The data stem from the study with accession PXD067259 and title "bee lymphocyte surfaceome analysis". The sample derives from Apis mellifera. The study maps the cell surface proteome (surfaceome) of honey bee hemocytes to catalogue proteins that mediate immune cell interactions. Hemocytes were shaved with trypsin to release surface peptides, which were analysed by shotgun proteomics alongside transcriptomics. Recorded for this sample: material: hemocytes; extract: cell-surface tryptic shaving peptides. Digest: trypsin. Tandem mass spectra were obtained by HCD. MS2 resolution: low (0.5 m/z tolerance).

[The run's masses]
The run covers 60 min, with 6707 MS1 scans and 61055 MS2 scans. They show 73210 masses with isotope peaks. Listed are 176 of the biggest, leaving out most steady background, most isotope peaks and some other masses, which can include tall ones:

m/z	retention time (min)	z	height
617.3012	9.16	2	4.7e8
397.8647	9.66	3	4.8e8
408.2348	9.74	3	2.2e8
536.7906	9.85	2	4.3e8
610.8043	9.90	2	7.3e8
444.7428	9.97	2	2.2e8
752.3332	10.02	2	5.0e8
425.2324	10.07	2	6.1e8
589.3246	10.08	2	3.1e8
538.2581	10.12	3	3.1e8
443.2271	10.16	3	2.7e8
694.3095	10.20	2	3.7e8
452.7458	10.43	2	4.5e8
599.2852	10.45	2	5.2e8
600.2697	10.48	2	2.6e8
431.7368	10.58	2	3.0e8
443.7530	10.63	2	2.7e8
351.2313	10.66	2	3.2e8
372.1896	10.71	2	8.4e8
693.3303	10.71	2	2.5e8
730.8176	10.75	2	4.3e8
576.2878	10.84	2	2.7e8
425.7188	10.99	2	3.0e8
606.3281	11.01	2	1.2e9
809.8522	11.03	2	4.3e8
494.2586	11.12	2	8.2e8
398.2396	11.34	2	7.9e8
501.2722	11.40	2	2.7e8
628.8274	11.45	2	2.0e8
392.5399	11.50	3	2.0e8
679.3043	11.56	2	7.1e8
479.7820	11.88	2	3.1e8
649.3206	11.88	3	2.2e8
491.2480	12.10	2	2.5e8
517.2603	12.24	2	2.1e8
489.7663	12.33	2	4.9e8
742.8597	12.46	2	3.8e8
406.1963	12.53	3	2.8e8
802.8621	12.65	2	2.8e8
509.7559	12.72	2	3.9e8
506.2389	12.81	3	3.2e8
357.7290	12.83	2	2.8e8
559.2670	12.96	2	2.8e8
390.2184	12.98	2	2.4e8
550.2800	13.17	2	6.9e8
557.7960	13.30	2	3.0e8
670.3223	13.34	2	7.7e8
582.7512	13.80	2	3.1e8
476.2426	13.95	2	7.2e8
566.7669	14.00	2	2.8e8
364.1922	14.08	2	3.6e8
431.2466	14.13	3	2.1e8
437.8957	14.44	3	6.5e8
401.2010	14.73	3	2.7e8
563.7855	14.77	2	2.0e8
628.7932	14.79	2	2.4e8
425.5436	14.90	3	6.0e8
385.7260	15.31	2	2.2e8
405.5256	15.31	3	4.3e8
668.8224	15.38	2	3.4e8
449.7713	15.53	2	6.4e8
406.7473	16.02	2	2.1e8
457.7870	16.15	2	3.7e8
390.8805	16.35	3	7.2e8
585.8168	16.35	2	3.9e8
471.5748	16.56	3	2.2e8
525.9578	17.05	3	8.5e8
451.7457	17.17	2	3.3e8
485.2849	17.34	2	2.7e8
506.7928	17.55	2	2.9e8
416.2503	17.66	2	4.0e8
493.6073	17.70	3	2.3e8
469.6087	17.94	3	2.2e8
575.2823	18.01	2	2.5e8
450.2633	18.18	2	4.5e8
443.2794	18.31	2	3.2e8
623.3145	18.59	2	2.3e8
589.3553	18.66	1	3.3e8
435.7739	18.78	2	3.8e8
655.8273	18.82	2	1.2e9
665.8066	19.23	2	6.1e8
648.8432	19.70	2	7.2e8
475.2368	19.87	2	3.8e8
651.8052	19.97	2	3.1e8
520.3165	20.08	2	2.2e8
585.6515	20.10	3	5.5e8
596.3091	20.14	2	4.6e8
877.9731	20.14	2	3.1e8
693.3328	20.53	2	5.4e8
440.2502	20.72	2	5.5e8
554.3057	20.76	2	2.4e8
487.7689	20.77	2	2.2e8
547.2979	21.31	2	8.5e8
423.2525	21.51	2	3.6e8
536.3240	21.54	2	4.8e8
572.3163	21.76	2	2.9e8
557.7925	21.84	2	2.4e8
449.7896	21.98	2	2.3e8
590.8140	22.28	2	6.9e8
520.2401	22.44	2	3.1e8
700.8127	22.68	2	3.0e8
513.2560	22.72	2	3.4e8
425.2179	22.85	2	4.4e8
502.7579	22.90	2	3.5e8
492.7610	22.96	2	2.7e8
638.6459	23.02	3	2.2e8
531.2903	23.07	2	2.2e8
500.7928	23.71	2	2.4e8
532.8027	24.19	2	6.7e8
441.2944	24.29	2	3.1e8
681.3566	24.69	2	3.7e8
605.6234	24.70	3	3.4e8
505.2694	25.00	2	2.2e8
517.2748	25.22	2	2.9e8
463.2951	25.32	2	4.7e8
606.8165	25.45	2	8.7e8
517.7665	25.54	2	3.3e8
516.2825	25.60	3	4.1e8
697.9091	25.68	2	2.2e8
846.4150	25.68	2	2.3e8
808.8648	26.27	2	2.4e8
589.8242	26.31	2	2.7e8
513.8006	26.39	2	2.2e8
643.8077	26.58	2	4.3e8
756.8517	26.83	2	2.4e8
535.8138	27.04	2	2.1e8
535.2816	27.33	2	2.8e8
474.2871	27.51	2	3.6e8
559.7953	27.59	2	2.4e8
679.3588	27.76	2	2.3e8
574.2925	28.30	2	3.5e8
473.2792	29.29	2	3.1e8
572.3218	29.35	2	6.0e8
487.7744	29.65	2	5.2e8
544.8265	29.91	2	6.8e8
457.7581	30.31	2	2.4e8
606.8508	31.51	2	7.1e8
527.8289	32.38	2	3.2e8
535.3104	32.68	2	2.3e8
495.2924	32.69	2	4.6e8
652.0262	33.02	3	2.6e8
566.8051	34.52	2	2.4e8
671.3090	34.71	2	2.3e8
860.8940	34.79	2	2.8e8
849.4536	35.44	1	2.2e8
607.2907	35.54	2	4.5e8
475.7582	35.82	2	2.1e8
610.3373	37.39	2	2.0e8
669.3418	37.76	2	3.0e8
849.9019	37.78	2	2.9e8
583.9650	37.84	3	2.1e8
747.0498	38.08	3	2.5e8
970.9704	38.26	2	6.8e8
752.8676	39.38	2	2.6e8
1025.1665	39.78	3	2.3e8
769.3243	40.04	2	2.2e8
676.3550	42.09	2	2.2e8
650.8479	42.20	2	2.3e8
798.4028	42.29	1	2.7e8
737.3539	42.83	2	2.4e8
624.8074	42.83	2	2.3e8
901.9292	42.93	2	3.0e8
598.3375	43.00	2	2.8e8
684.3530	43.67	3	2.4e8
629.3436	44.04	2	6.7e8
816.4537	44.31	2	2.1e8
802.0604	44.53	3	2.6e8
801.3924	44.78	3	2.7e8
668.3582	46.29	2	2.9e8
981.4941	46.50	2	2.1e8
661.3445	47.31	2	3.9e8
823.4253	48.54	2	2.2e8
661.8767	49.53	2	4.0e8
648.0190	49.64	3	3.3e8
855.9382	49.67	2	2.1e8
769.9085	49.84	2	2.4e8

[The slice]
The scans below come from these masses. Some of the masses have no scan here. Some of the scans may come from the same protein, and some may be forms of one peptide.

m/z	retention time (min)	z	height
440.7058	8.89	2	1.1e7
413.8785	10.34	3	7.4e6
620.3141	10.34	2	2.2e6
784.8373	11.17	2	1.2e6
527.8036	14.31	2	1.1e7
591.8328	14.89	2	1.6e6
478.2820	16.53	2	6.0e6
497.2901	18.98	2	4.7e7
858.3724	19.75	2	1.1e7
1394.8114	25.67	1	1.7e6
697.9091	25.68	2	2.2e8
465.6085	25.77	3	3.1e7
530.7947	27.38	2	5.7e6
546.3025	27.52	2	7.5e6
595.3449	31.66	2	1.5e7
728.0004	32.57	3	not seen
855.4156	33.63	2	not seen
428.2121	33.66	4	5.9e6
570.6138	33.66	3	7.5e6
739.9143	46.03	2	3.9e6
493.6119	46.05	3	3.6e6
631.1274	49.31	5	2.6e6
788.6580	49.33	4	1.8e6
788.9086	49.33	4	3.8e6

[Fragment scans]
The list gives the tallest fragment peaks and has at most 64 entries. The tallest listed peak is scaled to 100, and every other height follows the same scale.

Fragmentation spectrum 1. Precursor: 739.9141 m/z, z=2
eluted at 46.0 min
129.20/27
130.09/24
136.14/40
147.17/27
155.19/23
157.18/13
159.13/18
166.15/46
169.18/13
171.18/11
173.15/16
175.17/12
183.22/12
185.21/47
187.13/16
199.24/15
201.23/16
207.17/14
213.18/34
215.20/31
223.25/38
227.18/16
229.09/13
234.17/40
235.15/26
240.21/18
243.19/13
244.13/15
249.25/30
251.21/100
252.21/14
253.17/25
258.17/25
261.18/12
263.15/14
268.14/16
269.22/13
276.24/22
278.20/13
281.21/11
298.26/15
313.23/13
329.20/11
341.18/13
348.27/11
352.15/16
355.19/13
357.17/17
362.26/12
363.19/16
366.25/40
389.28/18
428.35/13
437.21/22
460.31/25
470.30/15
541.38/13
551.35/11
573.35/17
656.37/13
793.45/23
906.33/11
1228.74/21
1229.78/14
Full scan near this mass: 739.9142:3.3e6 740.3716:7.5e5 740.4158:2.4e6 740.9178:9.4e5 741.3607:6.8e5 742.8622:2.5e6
Matched peaks: 147.17 = y1 +K | 276.24 = y2 +E | 389.28 = y3 +L | 460.31 = y4 +A | 573.35 = y5 +L | 1228.74 = y11 | 251.21 = b2 +LH | 366.25 = b3 +D | 437.21 = b4 +A | 793.45 = b7 +LDQ | 129.20 = y1-H2O | 258.17 = y2-H2O | 348.27 = b3-H2O | 223.25 = a2 | 1229.78 = y11 isotope
Interpretation: LHDALDQLLALEK
Match probability: 0.99

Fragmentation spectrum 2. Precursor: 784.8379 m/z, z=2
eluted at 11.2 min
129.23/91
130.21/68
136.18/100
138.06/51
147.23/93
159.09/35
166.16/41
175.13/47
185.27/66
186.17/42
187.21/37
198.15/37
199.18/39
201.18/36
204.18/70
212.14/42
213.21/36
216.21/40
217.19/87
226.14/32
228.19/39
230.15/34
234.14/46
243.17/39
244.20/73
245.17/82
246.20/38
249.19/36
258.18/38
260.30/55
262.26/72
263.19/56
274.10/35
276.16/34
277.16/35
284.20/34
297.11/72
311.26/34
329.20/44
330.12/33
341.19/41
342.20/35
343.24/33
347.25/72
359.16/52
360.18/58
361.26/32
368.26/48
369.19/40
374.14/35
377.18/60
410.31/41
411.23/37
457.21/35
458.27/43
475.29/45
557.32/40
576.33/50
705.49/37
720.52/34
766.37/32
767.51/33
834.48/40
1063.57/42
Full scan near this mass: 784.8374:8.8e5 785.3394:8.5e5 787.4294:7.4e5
Matched peaks: 147.23 = y1 +K | 260.30 = y2 +L | 347.25 = y3 +S | 475.29 = y4 +Q | 576.33 = y5 +T | 705.49 = y6 +E | 834.48 = y7 +E | 1063.57 = y9 +ND | 262.26 = b2 +FN | 377.18 = b3 +D | 245.17 = b2-NH3 | 359.16 = b3-H2O | 360.18 = b3-NH3 | 234.14 = a2
Interpretation: FNDENDEETQSLK
Match probability: 0.99

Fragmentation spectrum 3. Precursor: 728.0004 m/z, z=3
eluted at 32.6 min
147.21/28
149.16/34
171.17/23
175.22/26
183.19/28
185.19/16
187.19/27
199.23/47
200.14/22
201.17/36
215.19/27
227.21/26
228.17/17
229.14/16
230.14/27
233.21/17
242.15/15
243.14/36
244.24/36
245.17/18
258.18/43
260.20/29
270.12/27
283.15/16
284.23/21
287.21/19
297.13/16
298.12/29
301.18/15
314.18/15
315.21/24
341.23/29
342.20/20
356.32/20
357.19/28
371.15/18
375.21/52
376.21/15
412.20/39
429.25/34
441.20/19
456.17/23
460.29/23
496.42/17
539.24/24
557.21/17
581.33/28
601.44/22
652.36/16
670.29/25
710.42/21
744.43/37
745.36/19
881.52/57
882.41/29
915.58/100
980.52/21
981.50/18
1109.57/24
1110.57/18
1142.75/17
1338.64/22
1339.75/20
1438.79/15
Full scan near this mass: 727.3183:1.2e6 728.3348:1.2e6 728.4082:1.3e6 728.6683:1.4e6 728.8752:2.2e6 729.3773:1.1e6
Matched peaks: 175.22 = y1 +R | 581.33 = y4 +ENY | 744.43 = y5 +Y | 881.52 = y6 +H | 980.52 = y7 +V | 1109.57 = y8 +E | 1338.64 = y10 +TQ | 260.20 = b2 +MQ | 375.21 = b3 +D | 1438.79 = b12 | 242.15 = b2-H2O | 243.14 = b2-NH3 | 357.19 = b3-H2O | 460.29 = a4 | 376.21 = b3 isotope | 882.41 = y6 isotope | 1110.57 = y8 isotope | 1339.75 = y10 isotope
Interpretation: MQDLQEVTQEVHYENYR
Match probability: 0.99

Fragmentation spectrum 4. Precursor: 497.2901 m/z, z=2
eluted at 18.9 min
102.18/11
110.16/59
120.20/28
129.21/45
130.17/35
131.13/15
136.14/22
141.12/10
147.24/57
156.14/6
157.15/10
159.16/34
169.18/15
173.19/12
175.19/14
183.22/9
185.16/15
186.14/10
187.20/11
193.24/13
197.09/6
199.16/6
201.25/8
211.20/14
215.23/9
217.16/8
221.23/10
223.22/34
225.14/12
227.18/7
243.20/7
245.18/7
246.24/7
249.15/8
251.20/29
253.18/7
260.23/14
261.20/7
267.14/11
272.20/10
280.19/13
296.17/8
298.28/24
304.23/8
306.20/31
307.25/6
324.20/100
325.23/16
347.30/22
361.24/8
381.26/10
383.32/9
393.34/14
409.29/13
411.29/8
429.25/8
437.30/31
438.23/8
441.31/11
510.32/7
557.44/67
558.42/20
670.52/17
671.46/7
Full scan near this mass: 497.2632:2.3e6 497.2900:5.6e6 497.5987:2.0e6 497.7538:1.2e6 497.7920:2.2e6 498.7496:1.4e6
Matched peaks: 147.24 = y1 +K | 260.23 = y2 +I | 347.30 = y3 +S | 557.44 = y5 +PL | 670.52 = y6 +I | 187.20 = b2 +GE | 324.20 = b3 +H | 437.30 = b4 +I | 129.21 = y1-H2O | 243.20 = y2-NH3 | 169.18 = b2-H2O | 306.20 = b3-H2O | 159.16 = a2 | 296.17 = a3 | 409.29 = a4 | 110.16 = imm. H | 438.23 = b4 isotope | 558.42 = y5 isotope | 671.46 = y6 isotope
Interpretation: GEHIPLSIK
Match probability: 0.99

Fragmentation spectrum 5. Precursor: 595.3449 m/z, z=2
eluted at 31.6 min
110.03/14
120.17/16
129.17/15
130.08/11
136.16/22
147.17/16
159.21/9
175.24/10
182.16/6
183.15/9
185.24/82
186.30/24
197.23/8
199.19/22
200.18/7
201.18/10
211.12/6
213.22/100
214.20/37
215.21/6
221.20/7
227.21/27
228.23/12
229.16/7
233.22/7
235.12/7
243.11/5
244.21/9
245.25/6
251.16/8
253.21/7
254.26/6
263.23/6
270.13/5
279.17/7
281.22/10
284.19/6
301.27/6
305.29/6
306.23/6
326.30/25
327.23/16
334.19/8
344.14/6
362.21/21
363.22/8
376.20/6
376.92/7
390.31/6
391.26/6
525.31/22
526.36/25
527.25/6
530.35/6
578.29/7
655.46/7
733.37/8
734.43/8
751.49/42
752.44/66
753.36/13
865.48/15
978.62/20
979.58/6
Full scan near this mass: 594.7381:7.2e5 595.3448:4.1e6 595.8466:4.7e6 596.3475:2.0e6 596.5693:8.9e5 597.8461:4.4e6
Matched peaks: 147.17 = y1 +K | 305.29 = y3 +GT | 362.21 = y4 +G | 525.31 = y5 +Y | 263.23 = y5++ | 751.49 = y7 +PE | 376.20 = y7++ | 213.22 = b2 +IV | 326.30 = b3 +L | 129.17 = y1-H2O | 733.37 = y7-H2O | 185.24 = a2 | 136.16 = imm. Y
Interpretation: IVLLPEYGGTK
Match probability: 0.99

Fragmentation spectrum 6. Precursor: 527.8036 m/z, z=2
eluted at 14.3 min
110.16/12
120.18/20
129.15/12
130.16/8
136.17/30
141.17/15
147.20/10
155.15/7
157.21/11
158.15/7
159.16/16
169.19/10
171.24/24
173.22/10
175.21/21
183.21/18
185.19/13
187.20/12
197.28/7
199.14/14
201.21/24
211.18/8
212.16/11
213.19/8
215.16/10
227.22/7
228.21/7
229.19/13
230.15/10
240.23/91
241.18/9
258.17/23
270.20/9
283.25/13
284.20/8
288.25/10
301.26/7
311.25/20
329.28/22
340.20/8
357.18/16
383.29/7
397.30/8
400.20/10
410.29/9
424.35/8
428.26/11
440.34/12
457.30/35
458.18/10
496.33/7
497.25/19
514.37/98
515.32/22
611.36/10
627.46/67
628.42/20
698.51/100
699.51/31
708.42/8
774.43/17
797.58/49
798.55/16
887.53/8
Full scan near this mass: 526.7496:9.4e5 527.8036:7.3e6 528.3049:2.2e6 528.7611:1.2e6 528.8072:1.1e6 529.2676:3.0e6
Matched peaks: 175.21 = y1 +R | 457.30 = y4 +PGQ | 514.37 = y5 +G | 627.46 = y6 +I | 698.51 = y7 +A | 797.58 = y8 +V | 159.16 = b2 +GT | 258.17 = b3 +V | 357.18 = b4 +V | 428.26 = b5 +A | 157.21 = y1-H2O | 440.34 = y4-NH3 | 496.33 = y5-H2O | 141.17 = b2-H2O | 240.23 = b3-H2O | 410.29 = b5-H2O | 329.28 = a4 | 458.18 = y4 isotope | 515.32 = y5 isotope | 628.42 = y6 isotope | 699.51 = y7 isotope | 798.55 = y8 isotope
Interpretation: GTVVAIGPGQR
Match probability: 0.99

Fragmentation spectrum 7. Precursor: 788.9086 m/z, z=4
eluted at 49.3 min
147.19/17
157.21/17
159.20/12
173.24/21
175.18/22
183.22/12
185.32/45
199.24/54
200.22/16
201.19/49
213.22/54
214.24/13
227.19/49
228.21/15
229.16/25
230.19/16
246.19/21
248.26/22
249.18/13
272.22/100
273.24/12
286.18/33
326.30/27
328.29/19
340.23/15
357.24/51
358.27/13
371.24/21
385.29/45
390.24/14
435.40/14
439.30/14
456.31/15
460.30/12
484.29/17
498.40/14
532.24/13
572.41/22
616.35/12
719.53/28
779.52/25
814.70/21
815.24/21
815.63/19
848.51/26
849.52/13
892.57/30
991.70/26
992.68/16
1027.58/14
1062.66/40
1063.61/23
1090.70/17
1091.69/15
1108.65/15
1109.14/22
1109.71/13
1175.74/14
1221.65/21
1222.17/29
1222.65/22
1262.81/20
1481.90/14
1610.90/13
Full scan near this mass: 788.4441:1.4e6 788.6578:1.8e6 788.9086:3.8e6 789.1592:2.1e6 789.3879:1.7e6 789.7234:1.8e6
Matched peaks: 175.18 = y1 +R | 435.40 = y3 +LF | 572.41 = y4 +H | 719.53 = y5 +F | 848.51 = y6 +E | 1090.70 = y8 +NK | 1481.90 = y11 +FED | 1610.90 = y12 +E | 1108.65 = y18++ | 1221.65 = y20++ +PE | 157.21 = b2 +VG | 272.22 = b3 +D | 385.29 = b4 +I | 484.29 = b5 +V | 357.24 = a4 | 456.31 = a5 | 849.52 = y6 isotope
Interpretation: VGDIVLLPEYGGTKVEFEDNKEFHLFR with an M+1 precursor
Match probability: 0.99

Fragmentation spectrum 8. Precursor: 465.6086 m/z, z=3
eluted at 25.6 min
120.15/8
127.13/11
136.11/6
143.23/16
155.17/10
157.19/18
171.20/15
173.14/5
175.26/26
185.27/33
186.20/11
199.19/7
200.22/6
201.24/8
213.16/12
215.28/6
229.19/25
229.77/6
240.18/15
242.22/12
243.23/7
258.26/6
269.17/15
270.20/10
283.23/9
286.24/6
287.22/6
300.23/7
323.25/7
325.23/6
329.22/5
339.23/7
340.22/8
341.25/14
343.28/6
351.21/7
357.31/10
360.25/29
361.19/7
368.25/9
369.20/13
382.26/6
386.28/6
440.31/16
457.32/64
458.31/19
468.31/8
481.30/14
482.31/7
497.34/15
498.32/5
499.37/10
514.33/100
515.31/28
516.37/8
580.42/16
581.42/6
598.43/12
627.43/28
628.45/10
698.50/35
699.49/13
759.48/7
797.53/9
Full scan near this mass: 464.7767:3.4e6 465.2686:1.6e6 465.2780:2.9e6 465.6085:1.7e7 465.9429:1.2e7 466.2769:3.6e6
Compared with scan 6, the neutral mass is about 340.21 Da heavier. The peaks in common include scan 6's y1, y4, y5, y6, y7 and y8. Shifted by that mass: scan 6's b3 to 598.43 (b6 here).
Matched peaks: 175.26 = y1 +R | 360.25 = y3 +GQ | 457.32 = y4 +P | 229.19 = y4++ | 514.33 = y5 +G | 627.43 = y6 +I | 698.50 = y7 +A | 797.53 = y8 +V | 213.16 = b2 +VL | 341.25 = b3 +Q | 598.43 = b6 +GTV | 157.19 = y1-H2O | 286.24 = y2-NH3 | 343.28 = y3-NH3 | 497.34 = y5-NH3 | 323.25 = b3-H2O | 481.30 = b5-H2O | 580.42 = b6-H2O | 185.27 = a2 | 499.37 = b5 or y10++ | 361.19 = y3 isotope | 458.31 = y4 isotope | 498.32 = y5-NH3 isotope | 515.31 = y5 isotope | 628.45 = y6 isotope | 699.49 = y7 isotope
Interpretation: VLQGTVVAIGPGQR
Match probability: 0.99

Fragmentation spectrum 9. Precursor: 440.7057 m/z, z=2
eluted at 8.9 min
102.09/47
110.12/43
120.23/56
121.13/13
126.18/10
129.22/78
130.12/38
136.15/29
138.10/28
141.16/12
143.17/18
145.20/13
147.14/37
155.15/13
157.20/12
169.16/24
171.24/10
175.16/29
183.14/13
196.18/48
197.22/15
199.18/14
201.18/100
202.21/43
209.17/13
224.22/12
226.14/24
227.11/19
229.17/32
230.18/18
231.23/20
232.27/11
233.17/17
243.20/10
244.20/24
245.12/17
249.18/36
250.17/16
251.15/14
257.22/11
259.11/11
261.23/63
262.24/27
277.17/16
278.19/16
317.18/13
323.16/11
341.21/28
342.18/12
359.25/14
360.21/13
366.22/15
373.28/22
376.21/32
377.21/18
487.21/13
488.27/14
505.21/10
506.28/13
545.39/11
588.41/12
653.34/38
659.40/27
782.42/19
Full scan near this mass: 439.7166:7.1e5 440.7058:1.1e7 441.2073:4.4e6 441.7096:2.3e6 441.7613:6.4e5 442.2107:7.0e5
Matched peaks: 147.14 = y1 +K | 261.23 = y2 +N | 229.17 = b2 +VE | 129.22 = y1-H2O | 243.20 = y2-H2O | 201.18 = a2 | 244.20 = y2-NH3 or y4-H2O++ | 376.21 = y3 or b3 | 487.21 = b4-H2O or y4-H2O | 505.21 = y4 or b4 | 120.23 = imm. F
Interpretation: VEFEDNK
Match probability: 0.99

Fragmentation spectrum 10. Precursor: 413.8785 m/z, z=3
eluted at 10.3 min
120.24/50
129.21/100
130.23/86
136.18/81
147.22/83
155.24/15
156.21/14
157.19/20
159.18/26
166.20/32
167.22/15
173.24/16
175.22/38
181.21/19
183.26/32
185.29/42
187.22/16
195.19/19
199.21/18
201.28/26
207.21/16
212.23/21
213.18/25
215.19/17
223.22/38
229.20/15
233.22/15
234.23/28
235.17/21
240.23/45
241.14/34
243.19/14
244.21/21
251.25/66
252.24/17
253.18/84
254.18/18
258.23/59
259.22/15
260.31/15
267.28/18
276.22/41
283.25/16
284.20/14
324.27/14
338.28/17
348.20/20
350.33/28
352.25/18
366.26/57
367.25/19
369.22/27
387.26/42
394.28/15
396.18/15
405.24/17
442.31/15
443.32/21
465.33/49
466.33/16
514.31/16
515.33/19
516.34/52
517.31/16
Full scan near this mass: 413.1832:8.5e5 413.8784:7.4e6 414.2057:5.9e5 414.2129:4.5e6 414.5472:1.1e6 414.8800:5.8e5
Matched peaks: 147.22 = y1 +K | 276.22 = y2 +E | 405.24 = y3 +E | 514.31 = y8++ | 213.18 = b2 +VL | 350.33 = b3 +H | 465.33 = b4 +D | 129.21 = y1-H2O | 185.29 = a2 | 466.33 = b4 isotope
Interpretation: VLHDLEQEEK
Match probability: 0.99

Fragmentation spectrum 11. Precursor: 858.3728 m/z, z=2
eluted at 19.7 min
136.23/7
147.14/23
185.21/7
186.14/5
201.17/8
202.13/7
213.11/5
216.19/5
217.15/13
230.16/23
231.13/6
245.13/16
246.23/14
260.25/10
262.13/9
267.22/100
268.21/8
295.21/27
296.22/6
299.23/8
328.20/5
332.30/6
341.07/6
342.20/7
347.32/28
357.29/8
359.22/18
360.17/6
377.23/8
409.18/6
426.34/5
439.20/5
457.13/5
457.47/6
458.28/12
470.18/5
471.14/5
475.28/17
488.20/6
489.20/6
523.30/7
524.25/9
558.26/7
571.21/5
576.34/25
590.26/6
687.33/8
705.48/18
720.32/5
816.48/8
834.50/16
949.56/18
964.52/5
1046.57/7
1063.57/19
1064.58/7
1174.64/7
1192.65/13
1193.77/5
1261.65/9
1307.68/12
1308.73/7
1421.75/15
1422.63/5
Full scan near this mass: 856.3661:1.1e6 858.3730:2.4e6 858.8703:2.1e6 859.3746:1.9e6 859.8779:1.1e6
Against scan 2, this peptide measures about 147.07 Da heavier. Shared peaks include that scan's y1, y2, y3, y5, y6, y7 and y9. Shifted by that mass: scan 2's b2 to 409.18 (b3 here), b3 to 524.25 (b4 here).
Matched peaks: 147.14 = y1 +K | 260.25 = y2 +L | 347.32 = y3 +S | 576.34 = y5 +TQ | 705.48 = y6 +E | 834.50 = y7 +E | 949.56 = y8 +D | 1063.57 = y9 +N | 1192.65 = y10 +E | 1307.68 = y11 +D | 1421.75 = y12 +N | 295.21 = b2 +FF | 409.18 = b3 +N | 524.25 = b4 +D | 457.47 = y4-H2O | 458.28 = y4-NH3 | 816.48 = y7-H2O | 1046.57 = y9-NH3 | 523.30 = y9-H2O++ | 1174.64 = y10-H2O | 267.22 = a2 | 475.28 = y4 or y8++ | 1064.58 = y9 isotope | 1193.77 = y10 isotope | 1308.73 = y11 isotope | 1422.63 = y12 isotope
Interpretation: FFNDENDEETQSLK
Match probability: 0.99

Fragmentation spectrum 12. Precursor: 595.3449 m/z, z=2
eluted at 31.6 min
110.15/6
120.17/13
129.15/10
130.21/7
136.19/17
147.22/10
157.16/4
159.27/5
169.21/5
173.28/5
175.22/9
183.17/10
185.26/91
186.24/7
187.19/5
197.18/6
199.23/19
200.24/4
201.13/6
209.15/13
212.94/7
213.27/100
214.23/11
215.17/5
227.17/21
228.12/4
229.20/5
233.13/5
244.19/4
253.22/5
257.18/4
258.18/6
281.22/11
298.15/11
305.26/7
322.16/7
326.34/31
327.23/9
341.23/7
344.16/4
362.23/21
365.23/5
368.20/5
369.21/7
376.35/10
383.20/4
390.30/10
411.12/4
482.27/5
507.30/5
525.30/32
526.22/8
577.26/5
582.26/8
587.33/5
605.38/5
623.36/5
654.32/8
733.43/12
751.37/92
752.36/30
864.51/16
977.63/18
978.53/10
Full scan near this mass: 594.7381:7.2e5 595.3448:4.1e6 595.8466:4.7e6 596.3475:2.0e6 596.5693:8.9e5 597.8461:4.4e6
Same precursor as scan 5 and at about the same time. Shared peaks include that scan's b2, b3, y1, y3, y4, y5, y7 and y7++.
Matched peaks: 147.22 = y1 +K | 305.26 = y3 +GT | 362.23 = y4 +G | 525.30 = y5 +Y | 654.32 = y6 +E | 751.37 = y7 +P | 376.35 = y7++ | 864.51 = y8 +L | 977.63 = y9 +L | 213.27 = b2 +IV | 326.34 = b3 +L | 129.15 = y1-H2O | 507.30 = y5-H2O | 733.43 = y7-H2O | 185.26 = a2 | 136.19 = imm. Y | 526.22 = y5 isotope | 752.36 = y7 isotope | 978.53 = y9 isotope
Interpretation: IVLLPEYGGTK
Match probability: 0.99

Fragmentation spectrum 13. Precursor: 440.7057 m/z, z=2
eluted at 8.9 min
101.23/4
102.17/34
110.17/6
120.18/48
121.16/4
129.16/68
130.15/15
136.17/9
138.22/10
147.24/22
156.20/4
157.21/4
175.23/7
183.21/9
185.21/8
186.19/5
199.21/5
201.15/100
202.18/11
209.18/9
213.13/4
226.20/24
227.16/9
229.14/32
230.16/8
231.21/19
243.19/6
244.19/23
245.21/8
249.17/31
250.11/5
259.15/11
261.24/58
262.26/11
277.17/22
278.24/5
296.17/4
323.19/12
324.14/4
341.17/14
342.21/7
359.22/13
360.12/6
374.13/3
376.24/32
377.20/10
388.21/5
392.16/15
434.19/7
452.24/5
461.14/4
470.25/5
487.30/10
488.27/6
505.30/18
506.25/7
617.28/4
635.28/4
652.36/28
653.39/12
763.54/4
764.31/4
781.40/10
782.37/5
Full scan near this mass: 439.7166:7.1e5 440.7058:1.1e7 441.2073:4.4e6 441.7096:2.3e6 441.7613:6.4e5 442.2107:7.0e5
The same precursor as scan 9 and at about the same time. Shared peaks include scan 9's b2, y1 and y2.
Matched peaks: 147.24 = y1 +K | 261.24 = y2 +N | 652.36 = y5 +FED | 781.40 = y6 +E | 229.14 = b2 +VE | 129.16 = y1-H2O | 243.19 = y2-H2O | 635.28 = y5-NH3 | 764.31 = y6-NH3 | 201.15 = a2 | 244.19 = y2-NH3 or y4-H2O++ | 359.22 = y3-NH3 or b3-NH3 | 376.24 = y3 or b3 | 487.30 = b4-H2O or y4-H2O | 505.30 = y4 or b4 | 120.18 = imm. F | 653.39 = y5 isotope | 782.37 = y6 isotope
Interpretation: VEFEDNK
Match probability: 0.99

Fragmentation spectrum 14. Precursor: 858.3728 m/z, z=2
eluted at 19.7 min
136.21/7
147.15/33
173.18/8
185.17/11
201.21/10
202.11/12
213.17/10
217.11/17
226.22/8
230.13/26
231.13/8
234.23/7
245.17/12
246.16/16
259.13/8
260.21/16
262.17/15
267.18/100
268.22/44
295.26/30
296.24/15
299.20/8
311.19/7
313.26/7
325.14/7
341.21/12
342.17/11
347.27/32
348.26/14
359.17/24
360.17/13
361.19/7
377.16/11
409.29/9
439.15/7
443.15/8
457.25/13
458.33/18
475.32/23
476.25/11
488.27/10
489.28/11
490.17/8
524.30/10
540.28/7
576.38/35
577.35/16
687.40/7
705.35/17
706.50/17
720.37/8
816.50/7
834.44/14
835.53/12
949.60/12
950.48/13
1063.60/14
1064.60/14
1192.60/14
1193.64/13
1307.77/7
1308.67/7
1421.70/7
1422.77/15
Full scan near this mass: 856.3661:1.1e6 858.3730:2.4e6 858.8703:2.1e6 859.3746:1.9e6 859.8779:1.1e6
The same precursor as scan 11 and at about the same time. The peaks in common include scan 11's y5, y6, y7, y8, y9, y10, y11 and y12.
Matched peaks: 147.15 = y1 +K | 260.21 = y2 +L | 347.27 = y3 +S | 475.32 = y4 +Q | 576.38 = y5 +T | 705.35 = y6 +E | 834.44 = y7 +E | 949.60 = y8 +D | 1063.60 = y9 +N | 1192.60 = y10 +E | 1307.77 = y11 +D | 1421.70 = y12 +N | 295.26 = b2 +FF | 409.29 = b3 +N | 524.30 = b4 +D | 457.25 = y4-H2O | 458.33 = y4-NH3 | 687.40 = y6-H2O | 816.50 = y7-H2O | 267.18 = a2 | 577.35 = y5 isotope | 1193.64 = y10 isotope | 1308.67 = y11 isotope
Interpretation: FFNDENDEETQSLK
Match probability: 0.99

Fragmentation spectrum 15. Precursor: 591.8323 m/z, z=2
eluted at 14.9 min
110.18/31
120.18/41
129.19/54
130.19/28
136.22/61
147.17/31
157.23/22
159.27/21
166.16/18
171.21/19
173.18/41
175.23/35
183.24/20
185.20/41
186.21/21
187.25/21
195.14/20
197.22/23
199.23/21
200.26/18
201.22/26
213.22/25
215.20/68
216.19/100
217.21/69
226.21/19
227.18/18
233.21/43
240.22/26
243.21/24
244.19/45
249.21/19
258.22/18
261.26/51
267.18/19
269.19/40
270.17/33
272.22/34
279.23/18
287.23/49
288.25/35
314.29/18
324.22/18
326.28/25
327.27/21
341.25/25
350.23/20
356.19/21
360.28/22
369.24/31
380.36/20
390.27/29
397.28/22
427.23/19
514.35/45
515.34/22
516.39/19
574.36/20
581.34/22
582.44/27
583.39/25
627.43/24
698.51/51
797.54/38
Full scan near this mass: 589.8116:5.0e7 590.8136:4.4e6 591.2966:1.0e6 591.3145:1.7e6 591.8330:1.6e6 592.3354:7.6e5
Compared with scan 6, this peptide measures about 128.06 Da heavier. Recurring here: scan 6's y1, y5, y6, y7 and y8. Shifted by that mass: that scan's b2 to 287.23 (b3 here).
Matched peaks: 175.23 = y1 +R | 360.28 = y3 +GQ | 514.35 = y5 +GP | 627.43 = y6 +I | 314.29 = y6++ | 698.51 = y7 +A | 797.54 = y8 +V | 186.21 = b2 +QG | 287.23 = b3 +T | 157.23 = y1-H2O | 269.19 = b3-H2O | 369.24 = b4-NH3
Interpretation: QGTVVAIGPGQR
Match probability: 0.99

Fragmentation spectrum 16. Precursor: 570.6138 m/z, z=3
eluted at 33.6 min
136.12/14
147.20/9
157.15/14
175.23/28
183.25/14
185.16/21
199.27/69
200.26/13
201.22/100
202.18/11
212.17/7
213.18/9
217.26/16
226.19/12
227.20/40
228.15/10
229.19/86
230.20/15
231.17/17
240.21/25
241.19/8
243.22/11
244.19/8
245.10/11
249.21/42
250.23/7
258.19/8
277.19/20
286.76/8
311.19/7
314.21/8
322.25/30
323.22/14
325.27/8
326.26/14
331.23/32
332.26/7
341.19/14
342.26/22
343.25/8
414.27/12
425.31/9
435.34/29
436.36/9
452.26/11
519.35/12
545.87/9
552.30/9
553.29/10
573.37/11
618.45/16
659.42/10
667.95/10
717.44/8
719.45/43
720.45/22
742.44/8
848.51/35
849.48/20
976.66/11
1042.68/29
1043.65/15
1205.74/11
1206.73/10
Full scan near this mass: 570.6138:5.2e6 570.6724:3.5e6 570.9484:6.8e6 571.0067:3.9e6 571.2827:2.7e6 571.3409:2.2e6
Matched peaks: 175.23 = y1 +R | 322.25 = y2 +F | 435.34 = y3 +L | 286.76 = y4++ +H | 719.45 = y5 +F | 848.51 = y6 +E | 976.66 = y7 +K | 326.26 = y7+++ | 545.87 = y8++ +N | 1205.74 = y9 +D | 667.95 = y10++ +E | 229.19 = b2 +VE | 157.15 = y1-H2O | 212.17 = b2-NH3 | 201.22 = a2 | 436.36 = y3 isotope | 720.45 = y5 isotope | 849.48 = y6 isotope | 1206.73 = y9 isotope
Interpretation: VEFEDNKEFHLFR
Match probability: 0.99

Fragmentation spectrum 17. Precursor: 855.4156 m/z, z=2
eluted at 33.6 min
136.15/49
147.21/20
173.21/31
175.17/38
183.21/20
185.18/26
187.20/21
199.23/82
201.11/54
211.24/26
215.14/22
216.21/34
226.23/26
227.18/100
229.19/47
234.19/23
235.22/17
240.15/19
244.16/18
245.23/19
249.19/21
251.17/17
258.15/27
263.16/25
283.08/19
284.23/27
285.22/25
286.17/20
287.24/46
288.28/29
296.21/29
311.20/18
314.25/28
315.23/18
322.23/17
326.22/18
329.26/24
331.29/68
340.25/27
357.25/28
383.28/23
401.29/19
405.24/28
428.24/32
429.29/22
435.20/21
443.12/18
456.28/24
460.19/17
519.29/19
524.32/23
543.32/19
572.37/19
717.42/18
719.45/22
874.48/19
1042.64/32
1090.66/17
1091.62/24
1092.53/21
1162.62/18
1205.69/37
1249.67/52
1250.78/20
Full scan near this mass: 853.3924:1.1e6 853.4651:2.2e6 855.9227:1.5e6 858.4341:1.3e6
Same neutral mass as scan 16, at another charge and at about the same time. Recurring here: that scan's b2, y1, y2, y3, y5 and y9.
Matched peaks: 175.17 = y1 +R | 322.23 = y2 +F | 435.20 = y3 +L | 572.37 = y4 +H | 719.45 = y5 +F | 1090.66 = y8 +NKE | 1205.69 = y9 +D | 229.19 = b2 +VE | 211.24 = b2-H2O | 717.42 = b6-NH3 | 201.11 = a2
Interpretation: VEFEDNKEFHLFR
Match probability: 0.90

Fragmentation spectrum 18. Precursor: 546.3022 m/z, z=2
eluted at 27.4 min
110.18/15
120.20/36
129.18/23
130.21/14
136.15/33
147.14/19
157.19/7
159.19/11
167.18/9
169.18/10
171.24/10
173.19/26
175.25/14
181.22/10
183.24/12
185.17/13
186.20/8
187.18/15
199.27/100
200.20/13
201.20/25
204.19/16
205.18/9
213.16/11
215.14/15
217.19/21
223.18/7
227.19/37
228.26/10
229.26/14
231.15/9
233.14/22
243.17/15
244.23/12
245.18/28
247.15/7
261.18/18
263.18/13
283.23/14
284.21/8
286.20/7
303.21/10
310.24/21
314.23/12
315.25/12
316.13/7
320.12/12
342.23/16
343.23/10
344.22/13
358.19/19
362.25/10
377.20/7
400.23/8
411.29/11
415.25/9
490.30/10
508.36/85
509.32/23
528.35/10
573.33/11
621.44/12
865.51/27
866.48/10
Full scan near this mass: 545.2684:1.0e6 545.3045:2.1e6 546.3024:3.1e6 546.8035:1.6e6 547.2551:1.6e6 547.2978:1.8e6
Matched peaks: 147.14 = y1 +K | 310.24 = y2 +Y | 411.29 = y3 +T | 508.36 = y4 +P | 621.44 = y5 +I | 865.51 = y7 +DE | 227.19 = b2 +LL | 342.23 = b3 +D | 129.18 = y1-H2O | 199.27 = a2 | 314.23 = a3 | 136.15 = imm. Y | 509.32 = y4 isotope | 866.48 = y7 isotope
Interpretation: LLDEIPTYK
Match probability: 0.99

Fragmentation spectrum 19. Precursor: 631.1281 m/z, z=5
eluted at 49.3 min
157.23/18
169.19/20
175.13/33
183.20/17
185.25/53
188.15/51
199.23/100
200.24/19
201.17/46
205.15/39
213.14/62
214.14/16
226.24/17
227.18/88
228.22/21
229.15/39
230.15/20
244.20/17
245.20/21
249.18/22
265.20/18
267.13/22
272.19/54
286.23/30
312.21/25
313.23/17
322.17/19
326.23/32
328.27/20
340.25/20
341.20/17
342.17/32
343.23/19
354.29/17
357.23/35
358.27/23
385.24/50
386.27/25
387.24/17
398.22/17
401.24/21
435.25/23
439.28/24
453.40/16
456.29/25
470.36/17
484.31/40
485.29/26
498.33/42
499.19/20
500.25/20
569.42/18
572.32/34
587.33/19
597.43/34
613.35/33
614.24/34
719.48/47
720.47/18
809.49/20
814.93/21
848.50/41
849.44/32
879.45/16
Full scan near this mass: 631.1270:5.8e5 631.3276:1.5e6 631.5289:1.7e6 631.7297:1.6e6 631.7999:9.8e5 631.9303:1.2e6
Compared with scan 16, the neutral mass is about 1441.78 Da heavier. Shared peaks include scan 16's y1, y2, y3, y5 and y6.
Matched peaks: 175.13 = y1 +R | 322.17 = y2 +F | 435.25 = y3 +L | 572.32 = y4 +H | 719.48 = y5 +F | 848.50 = y6 +E | 613.35 = y14+++ | 272.19 = b3 +VGD | 385.24 = b4 +I | 484.31 = b5 +V | 597.43 = b6 +L | 244.20 = a3 | 456.29 = a5 | 569.42 = a6 | 157.23 = b2 or y1-H2O | 720.47 = y5 isotope
Interpretation: VGDIVLLPEYGGTKVEFEDNKEFHLFR
Match probability: 0.99

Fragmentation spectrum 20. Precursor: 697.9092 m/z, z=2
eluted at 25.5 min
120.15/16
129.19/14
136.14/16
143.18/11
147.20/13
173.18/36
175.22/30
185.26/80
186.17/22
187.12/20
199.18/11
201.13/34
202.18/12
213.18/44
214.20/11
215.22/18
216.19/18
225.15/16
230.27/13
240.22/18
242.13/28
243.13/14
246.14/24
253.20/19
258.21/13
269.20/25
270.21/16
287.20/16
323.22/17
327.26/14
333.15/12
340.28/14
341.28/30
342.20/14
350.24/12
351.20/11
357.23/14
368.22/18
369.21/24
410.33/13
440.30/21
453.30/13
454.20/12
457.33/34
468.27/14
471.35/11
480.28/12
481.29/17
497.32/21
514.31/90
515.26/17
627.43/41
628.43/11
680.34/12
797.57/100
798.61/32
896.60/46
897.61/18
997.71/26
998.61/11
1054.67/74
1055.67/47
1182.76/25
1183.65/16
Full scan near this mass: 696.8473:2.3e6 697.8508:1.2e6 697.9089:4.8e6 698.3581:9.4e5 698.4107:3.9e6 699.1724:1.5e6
Same neutral mass as scan 8, at another charge and at about the same time. The peaks in common include scan 8's b2, b3, y1, y4, y5, y6 and y8.
Matched peaks: 175.22 = y1 +R | 457.33 = y4 +PGQ | 514.31 = y5 +G | 627.43 = y6 +I | 797.57 = y8 +VA | 896.60 = y9 +V | 997.71 = y10 +T | 1054.67 = y11 +G | 1182.76 = y12 +Q | 213.18 = b2 +VL | 341.28 = b3 +Q | 440.30 = y4-NH3 | 497.32 = y5-NH3 | 323.22 = b3-H2O | 481.29 = b5-H2O | 185.26 = a2 | 471.35 = a5 | 515.26 = y5 isotope | 628.43 = y6 isotope | 798.61 = y8 isotope | 897.61 = y9 isotope | 998.61 = y10 isotope | 1055.67 = y11 isotope | 1183.65 = y12 isotope
Interpretation: VLQGTVVAIGPGQR
Match probability: 0.99

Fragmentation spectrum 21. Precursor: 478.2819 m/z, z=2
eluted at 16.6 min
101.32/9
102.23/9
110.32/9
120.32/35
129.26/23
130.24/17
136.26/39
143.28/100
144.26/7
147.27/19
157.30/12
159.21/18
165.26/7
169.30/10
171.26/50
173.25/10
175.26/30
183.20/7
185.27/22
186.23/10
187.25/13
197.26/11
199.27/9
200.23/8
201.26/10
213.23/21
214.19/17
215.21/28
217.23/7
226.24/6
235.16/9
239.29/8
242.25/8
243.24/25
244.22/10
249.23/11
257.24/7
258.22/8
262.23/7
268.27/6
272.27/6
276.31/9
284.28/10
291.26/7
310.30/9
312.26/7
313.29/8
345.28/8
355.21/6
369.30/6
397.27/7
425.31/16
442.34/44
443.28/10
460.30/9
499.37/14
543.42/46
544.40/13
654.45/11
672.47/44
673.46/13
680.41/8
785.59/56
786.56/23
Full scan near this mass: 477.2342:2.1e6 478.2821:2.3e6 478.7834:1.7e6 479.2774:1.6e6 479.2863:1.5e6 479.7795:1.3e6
Matched peaks: 175.26 = y1 +R | 345.28 = y3 +AV | 442.34 = y4 +P | 543.42 = y5 +T | 272.27 = y5++ | 672.47 = y6 +E | 785.59 = y7 +L | 171.26 = b2 +AV | 284.28 = b3 +L | 157.30 = y1-H2O | 257.24 = y2-NH3 | 425.31 = y4-NH3 | 143.28 = a2 | 654.45 = y6-H2O or a7 | 443.28 = y4 isotope | 544.40 = y5 isotope | 673.46 = y6 isotope | 786.56 = y7 isotope
Interpretation: AVLETPAVR
Match probability: 0.90

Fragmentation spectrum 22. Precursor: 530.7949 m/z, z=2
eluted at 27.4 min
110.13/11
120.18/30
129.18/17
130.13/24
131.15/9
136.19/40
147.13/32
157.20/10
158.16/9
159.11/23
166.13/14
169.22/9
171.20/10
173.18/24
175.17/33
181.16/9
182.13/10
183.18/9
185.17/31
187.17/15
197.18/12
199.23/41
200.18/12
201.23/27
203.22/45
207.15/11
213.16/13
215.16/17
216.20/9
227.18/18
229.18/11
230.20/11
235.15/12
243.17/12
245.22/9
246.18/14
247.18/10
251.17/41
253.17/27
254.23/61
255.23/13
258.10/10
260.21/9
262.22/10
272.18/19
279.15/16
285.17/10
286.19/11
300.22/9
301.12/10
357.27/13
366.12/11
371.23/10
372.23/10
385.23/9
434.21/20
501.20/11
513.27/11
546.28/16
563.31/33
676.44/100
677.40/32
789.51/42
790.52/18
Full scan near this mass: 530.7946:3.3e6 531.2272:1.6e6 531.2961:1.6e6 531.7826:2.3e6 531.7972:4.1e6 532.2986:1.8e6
Matched peaks: 175.17 = y1 +R | 434.21 = y3 +QM | 563.31 = y4 +E | 676.44 = y5 +L | 789.51 = y6 +I | 159.11 = b2 +AS | 272.18 = b3 +L | 385.23 = b4 +I | 157.20 = y1-H2O | 546.28 = y4-NH3 | 254.23 = b3-H2O | 677.40 = y5 isotope | 790.52 = y6 isotope
Interpretation: ASLILEQMR
Match probability: 0.99

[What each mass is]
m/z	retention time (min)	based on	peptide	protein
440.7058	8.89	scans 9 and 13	VEFEDNK	10 kDa heat shock protein, mitochondrial (A0A7M7RB30)
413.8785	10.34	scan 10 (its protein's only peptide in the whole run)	VLHDLEQEEK	Cdc37 (rests on one peptide)
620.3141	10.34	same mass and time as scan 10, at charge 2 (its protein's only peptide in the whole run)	VLHDLEQEEK	Cdc37 (rests on one peptide)
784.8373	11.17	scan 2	FNDENDEETQSLK	26S proteasome non-ATPase regulatory subunit 12 (A0A7M7R420)
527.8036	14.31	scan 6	GTVVAIGPGQR	10 kDa heat shock protein, mitochondrial (A0A7M7RB30)
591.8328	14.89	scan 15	QGTVVAIGPGQR	10 kDa heat shock protein, mitochondrial (A0A7M7RB30)
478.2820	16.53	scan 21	AVLETPAVR	26S proteasome non-ATPase regulatory subunit 12 (A0A7M7R420)
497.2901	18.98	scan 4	GEHIPLSIK	10 kDa heat shock protein, mitochondrial (A0A7M7RB30)
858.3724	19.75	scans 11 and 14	FFNDENDEETQSLK	26S proteasome non-ATPase regulatory subunit 12 (A0A7M7R420)
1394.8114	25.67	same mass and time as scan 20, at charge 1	VLQGTVVAIGPGQR	10 kDa heat shock protein, mitochondrial (A0A7M7RB30)
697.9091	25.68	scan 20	VLQGTVVAIGPGQR	10 kDa heat shock protein, mitochondrial (A0A7M7RB30)
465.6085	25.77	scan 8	VLQGTVVAIGPGQR	10 kDa heat shock protein, mitochondrial (A0A7M7RB30)
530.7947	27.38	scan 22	ASLILEQMR	26S proteasome non-ATPase regulatory subunit 12 (A0A7M7R420)
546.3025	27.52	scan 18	LLDEIPTYK	26S proteasome non-ATPase regulatory subunit 12 (A0A7M7R420)
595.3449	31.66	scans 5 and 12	IVLLPEYGGTK	10 kDa heat shock protein, mitochondrial (A0A7M7RB30)
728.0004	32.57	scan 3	MQDLQEVTQEVHYENYR	Septin (A0A7M7R8S7)
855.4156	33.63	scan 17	VEFEDNKEFHLFR	10 kDa heat shock protein, mitochondrial (A0A7M7RB30)
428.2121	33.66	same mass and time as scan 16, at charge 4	VEFEDNKEFHLFR	10 kDa heat shock protein, mitochondrial (A0A7M7RB30)
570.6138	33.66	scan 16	VEFEDNKEFHLFR	10 kDa heat shock protein, mitochondrial (A0A7M7RB30)
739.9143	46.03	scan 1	LHDALDQLLALEK	26S proteasome non-ATPase regulatory subunit 12 (A0A7M7R420)
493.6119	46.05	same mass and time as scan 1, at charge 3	LHDALDQLLALEK	26S proteasome non-ATPase regulatory subunit 12 (A0A7M7R420)
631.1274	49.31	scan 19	VGDIVLLPEYGGTKVEFEDNKEFHLFR	10 kDa heat shock protein, mitochondrial (A0A7M7RB30)
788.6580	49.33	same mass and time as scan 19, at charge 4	VGDIVLLPEYGGTKVEFEDNKEFHLFR	10 kDa heat shock protein, mitochondrial (A0A7M7RB30)
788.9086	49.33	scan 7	VGDIVLLPEYGGTKVEFEDNKEFHLFR with an M+1 precursor	10 kDa heat shock protein, mitochondrial (A0A7M7RB30)

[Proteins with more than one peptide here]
- Scans 1, 2, 11, 14, 18, 21 and 22: 6 peptides of 26S proteasome non-ATPase regulatory subunit 12 (LOC409880, A0A7M7R420). These scans cover residues 25-37, 168-176, 198-211, 237-245 and 283-291 of its 439 residues.
- Scans 4, 5, 6, 7, 8, 9, 12, 13, 15, 16, 17, 19 and 20: 8 peptides of 10 kDa heat shock protein, mitochondrial (552531, A0A7M7RB30). These scans cover residues 42-55 and 59-94 of its 104 residues.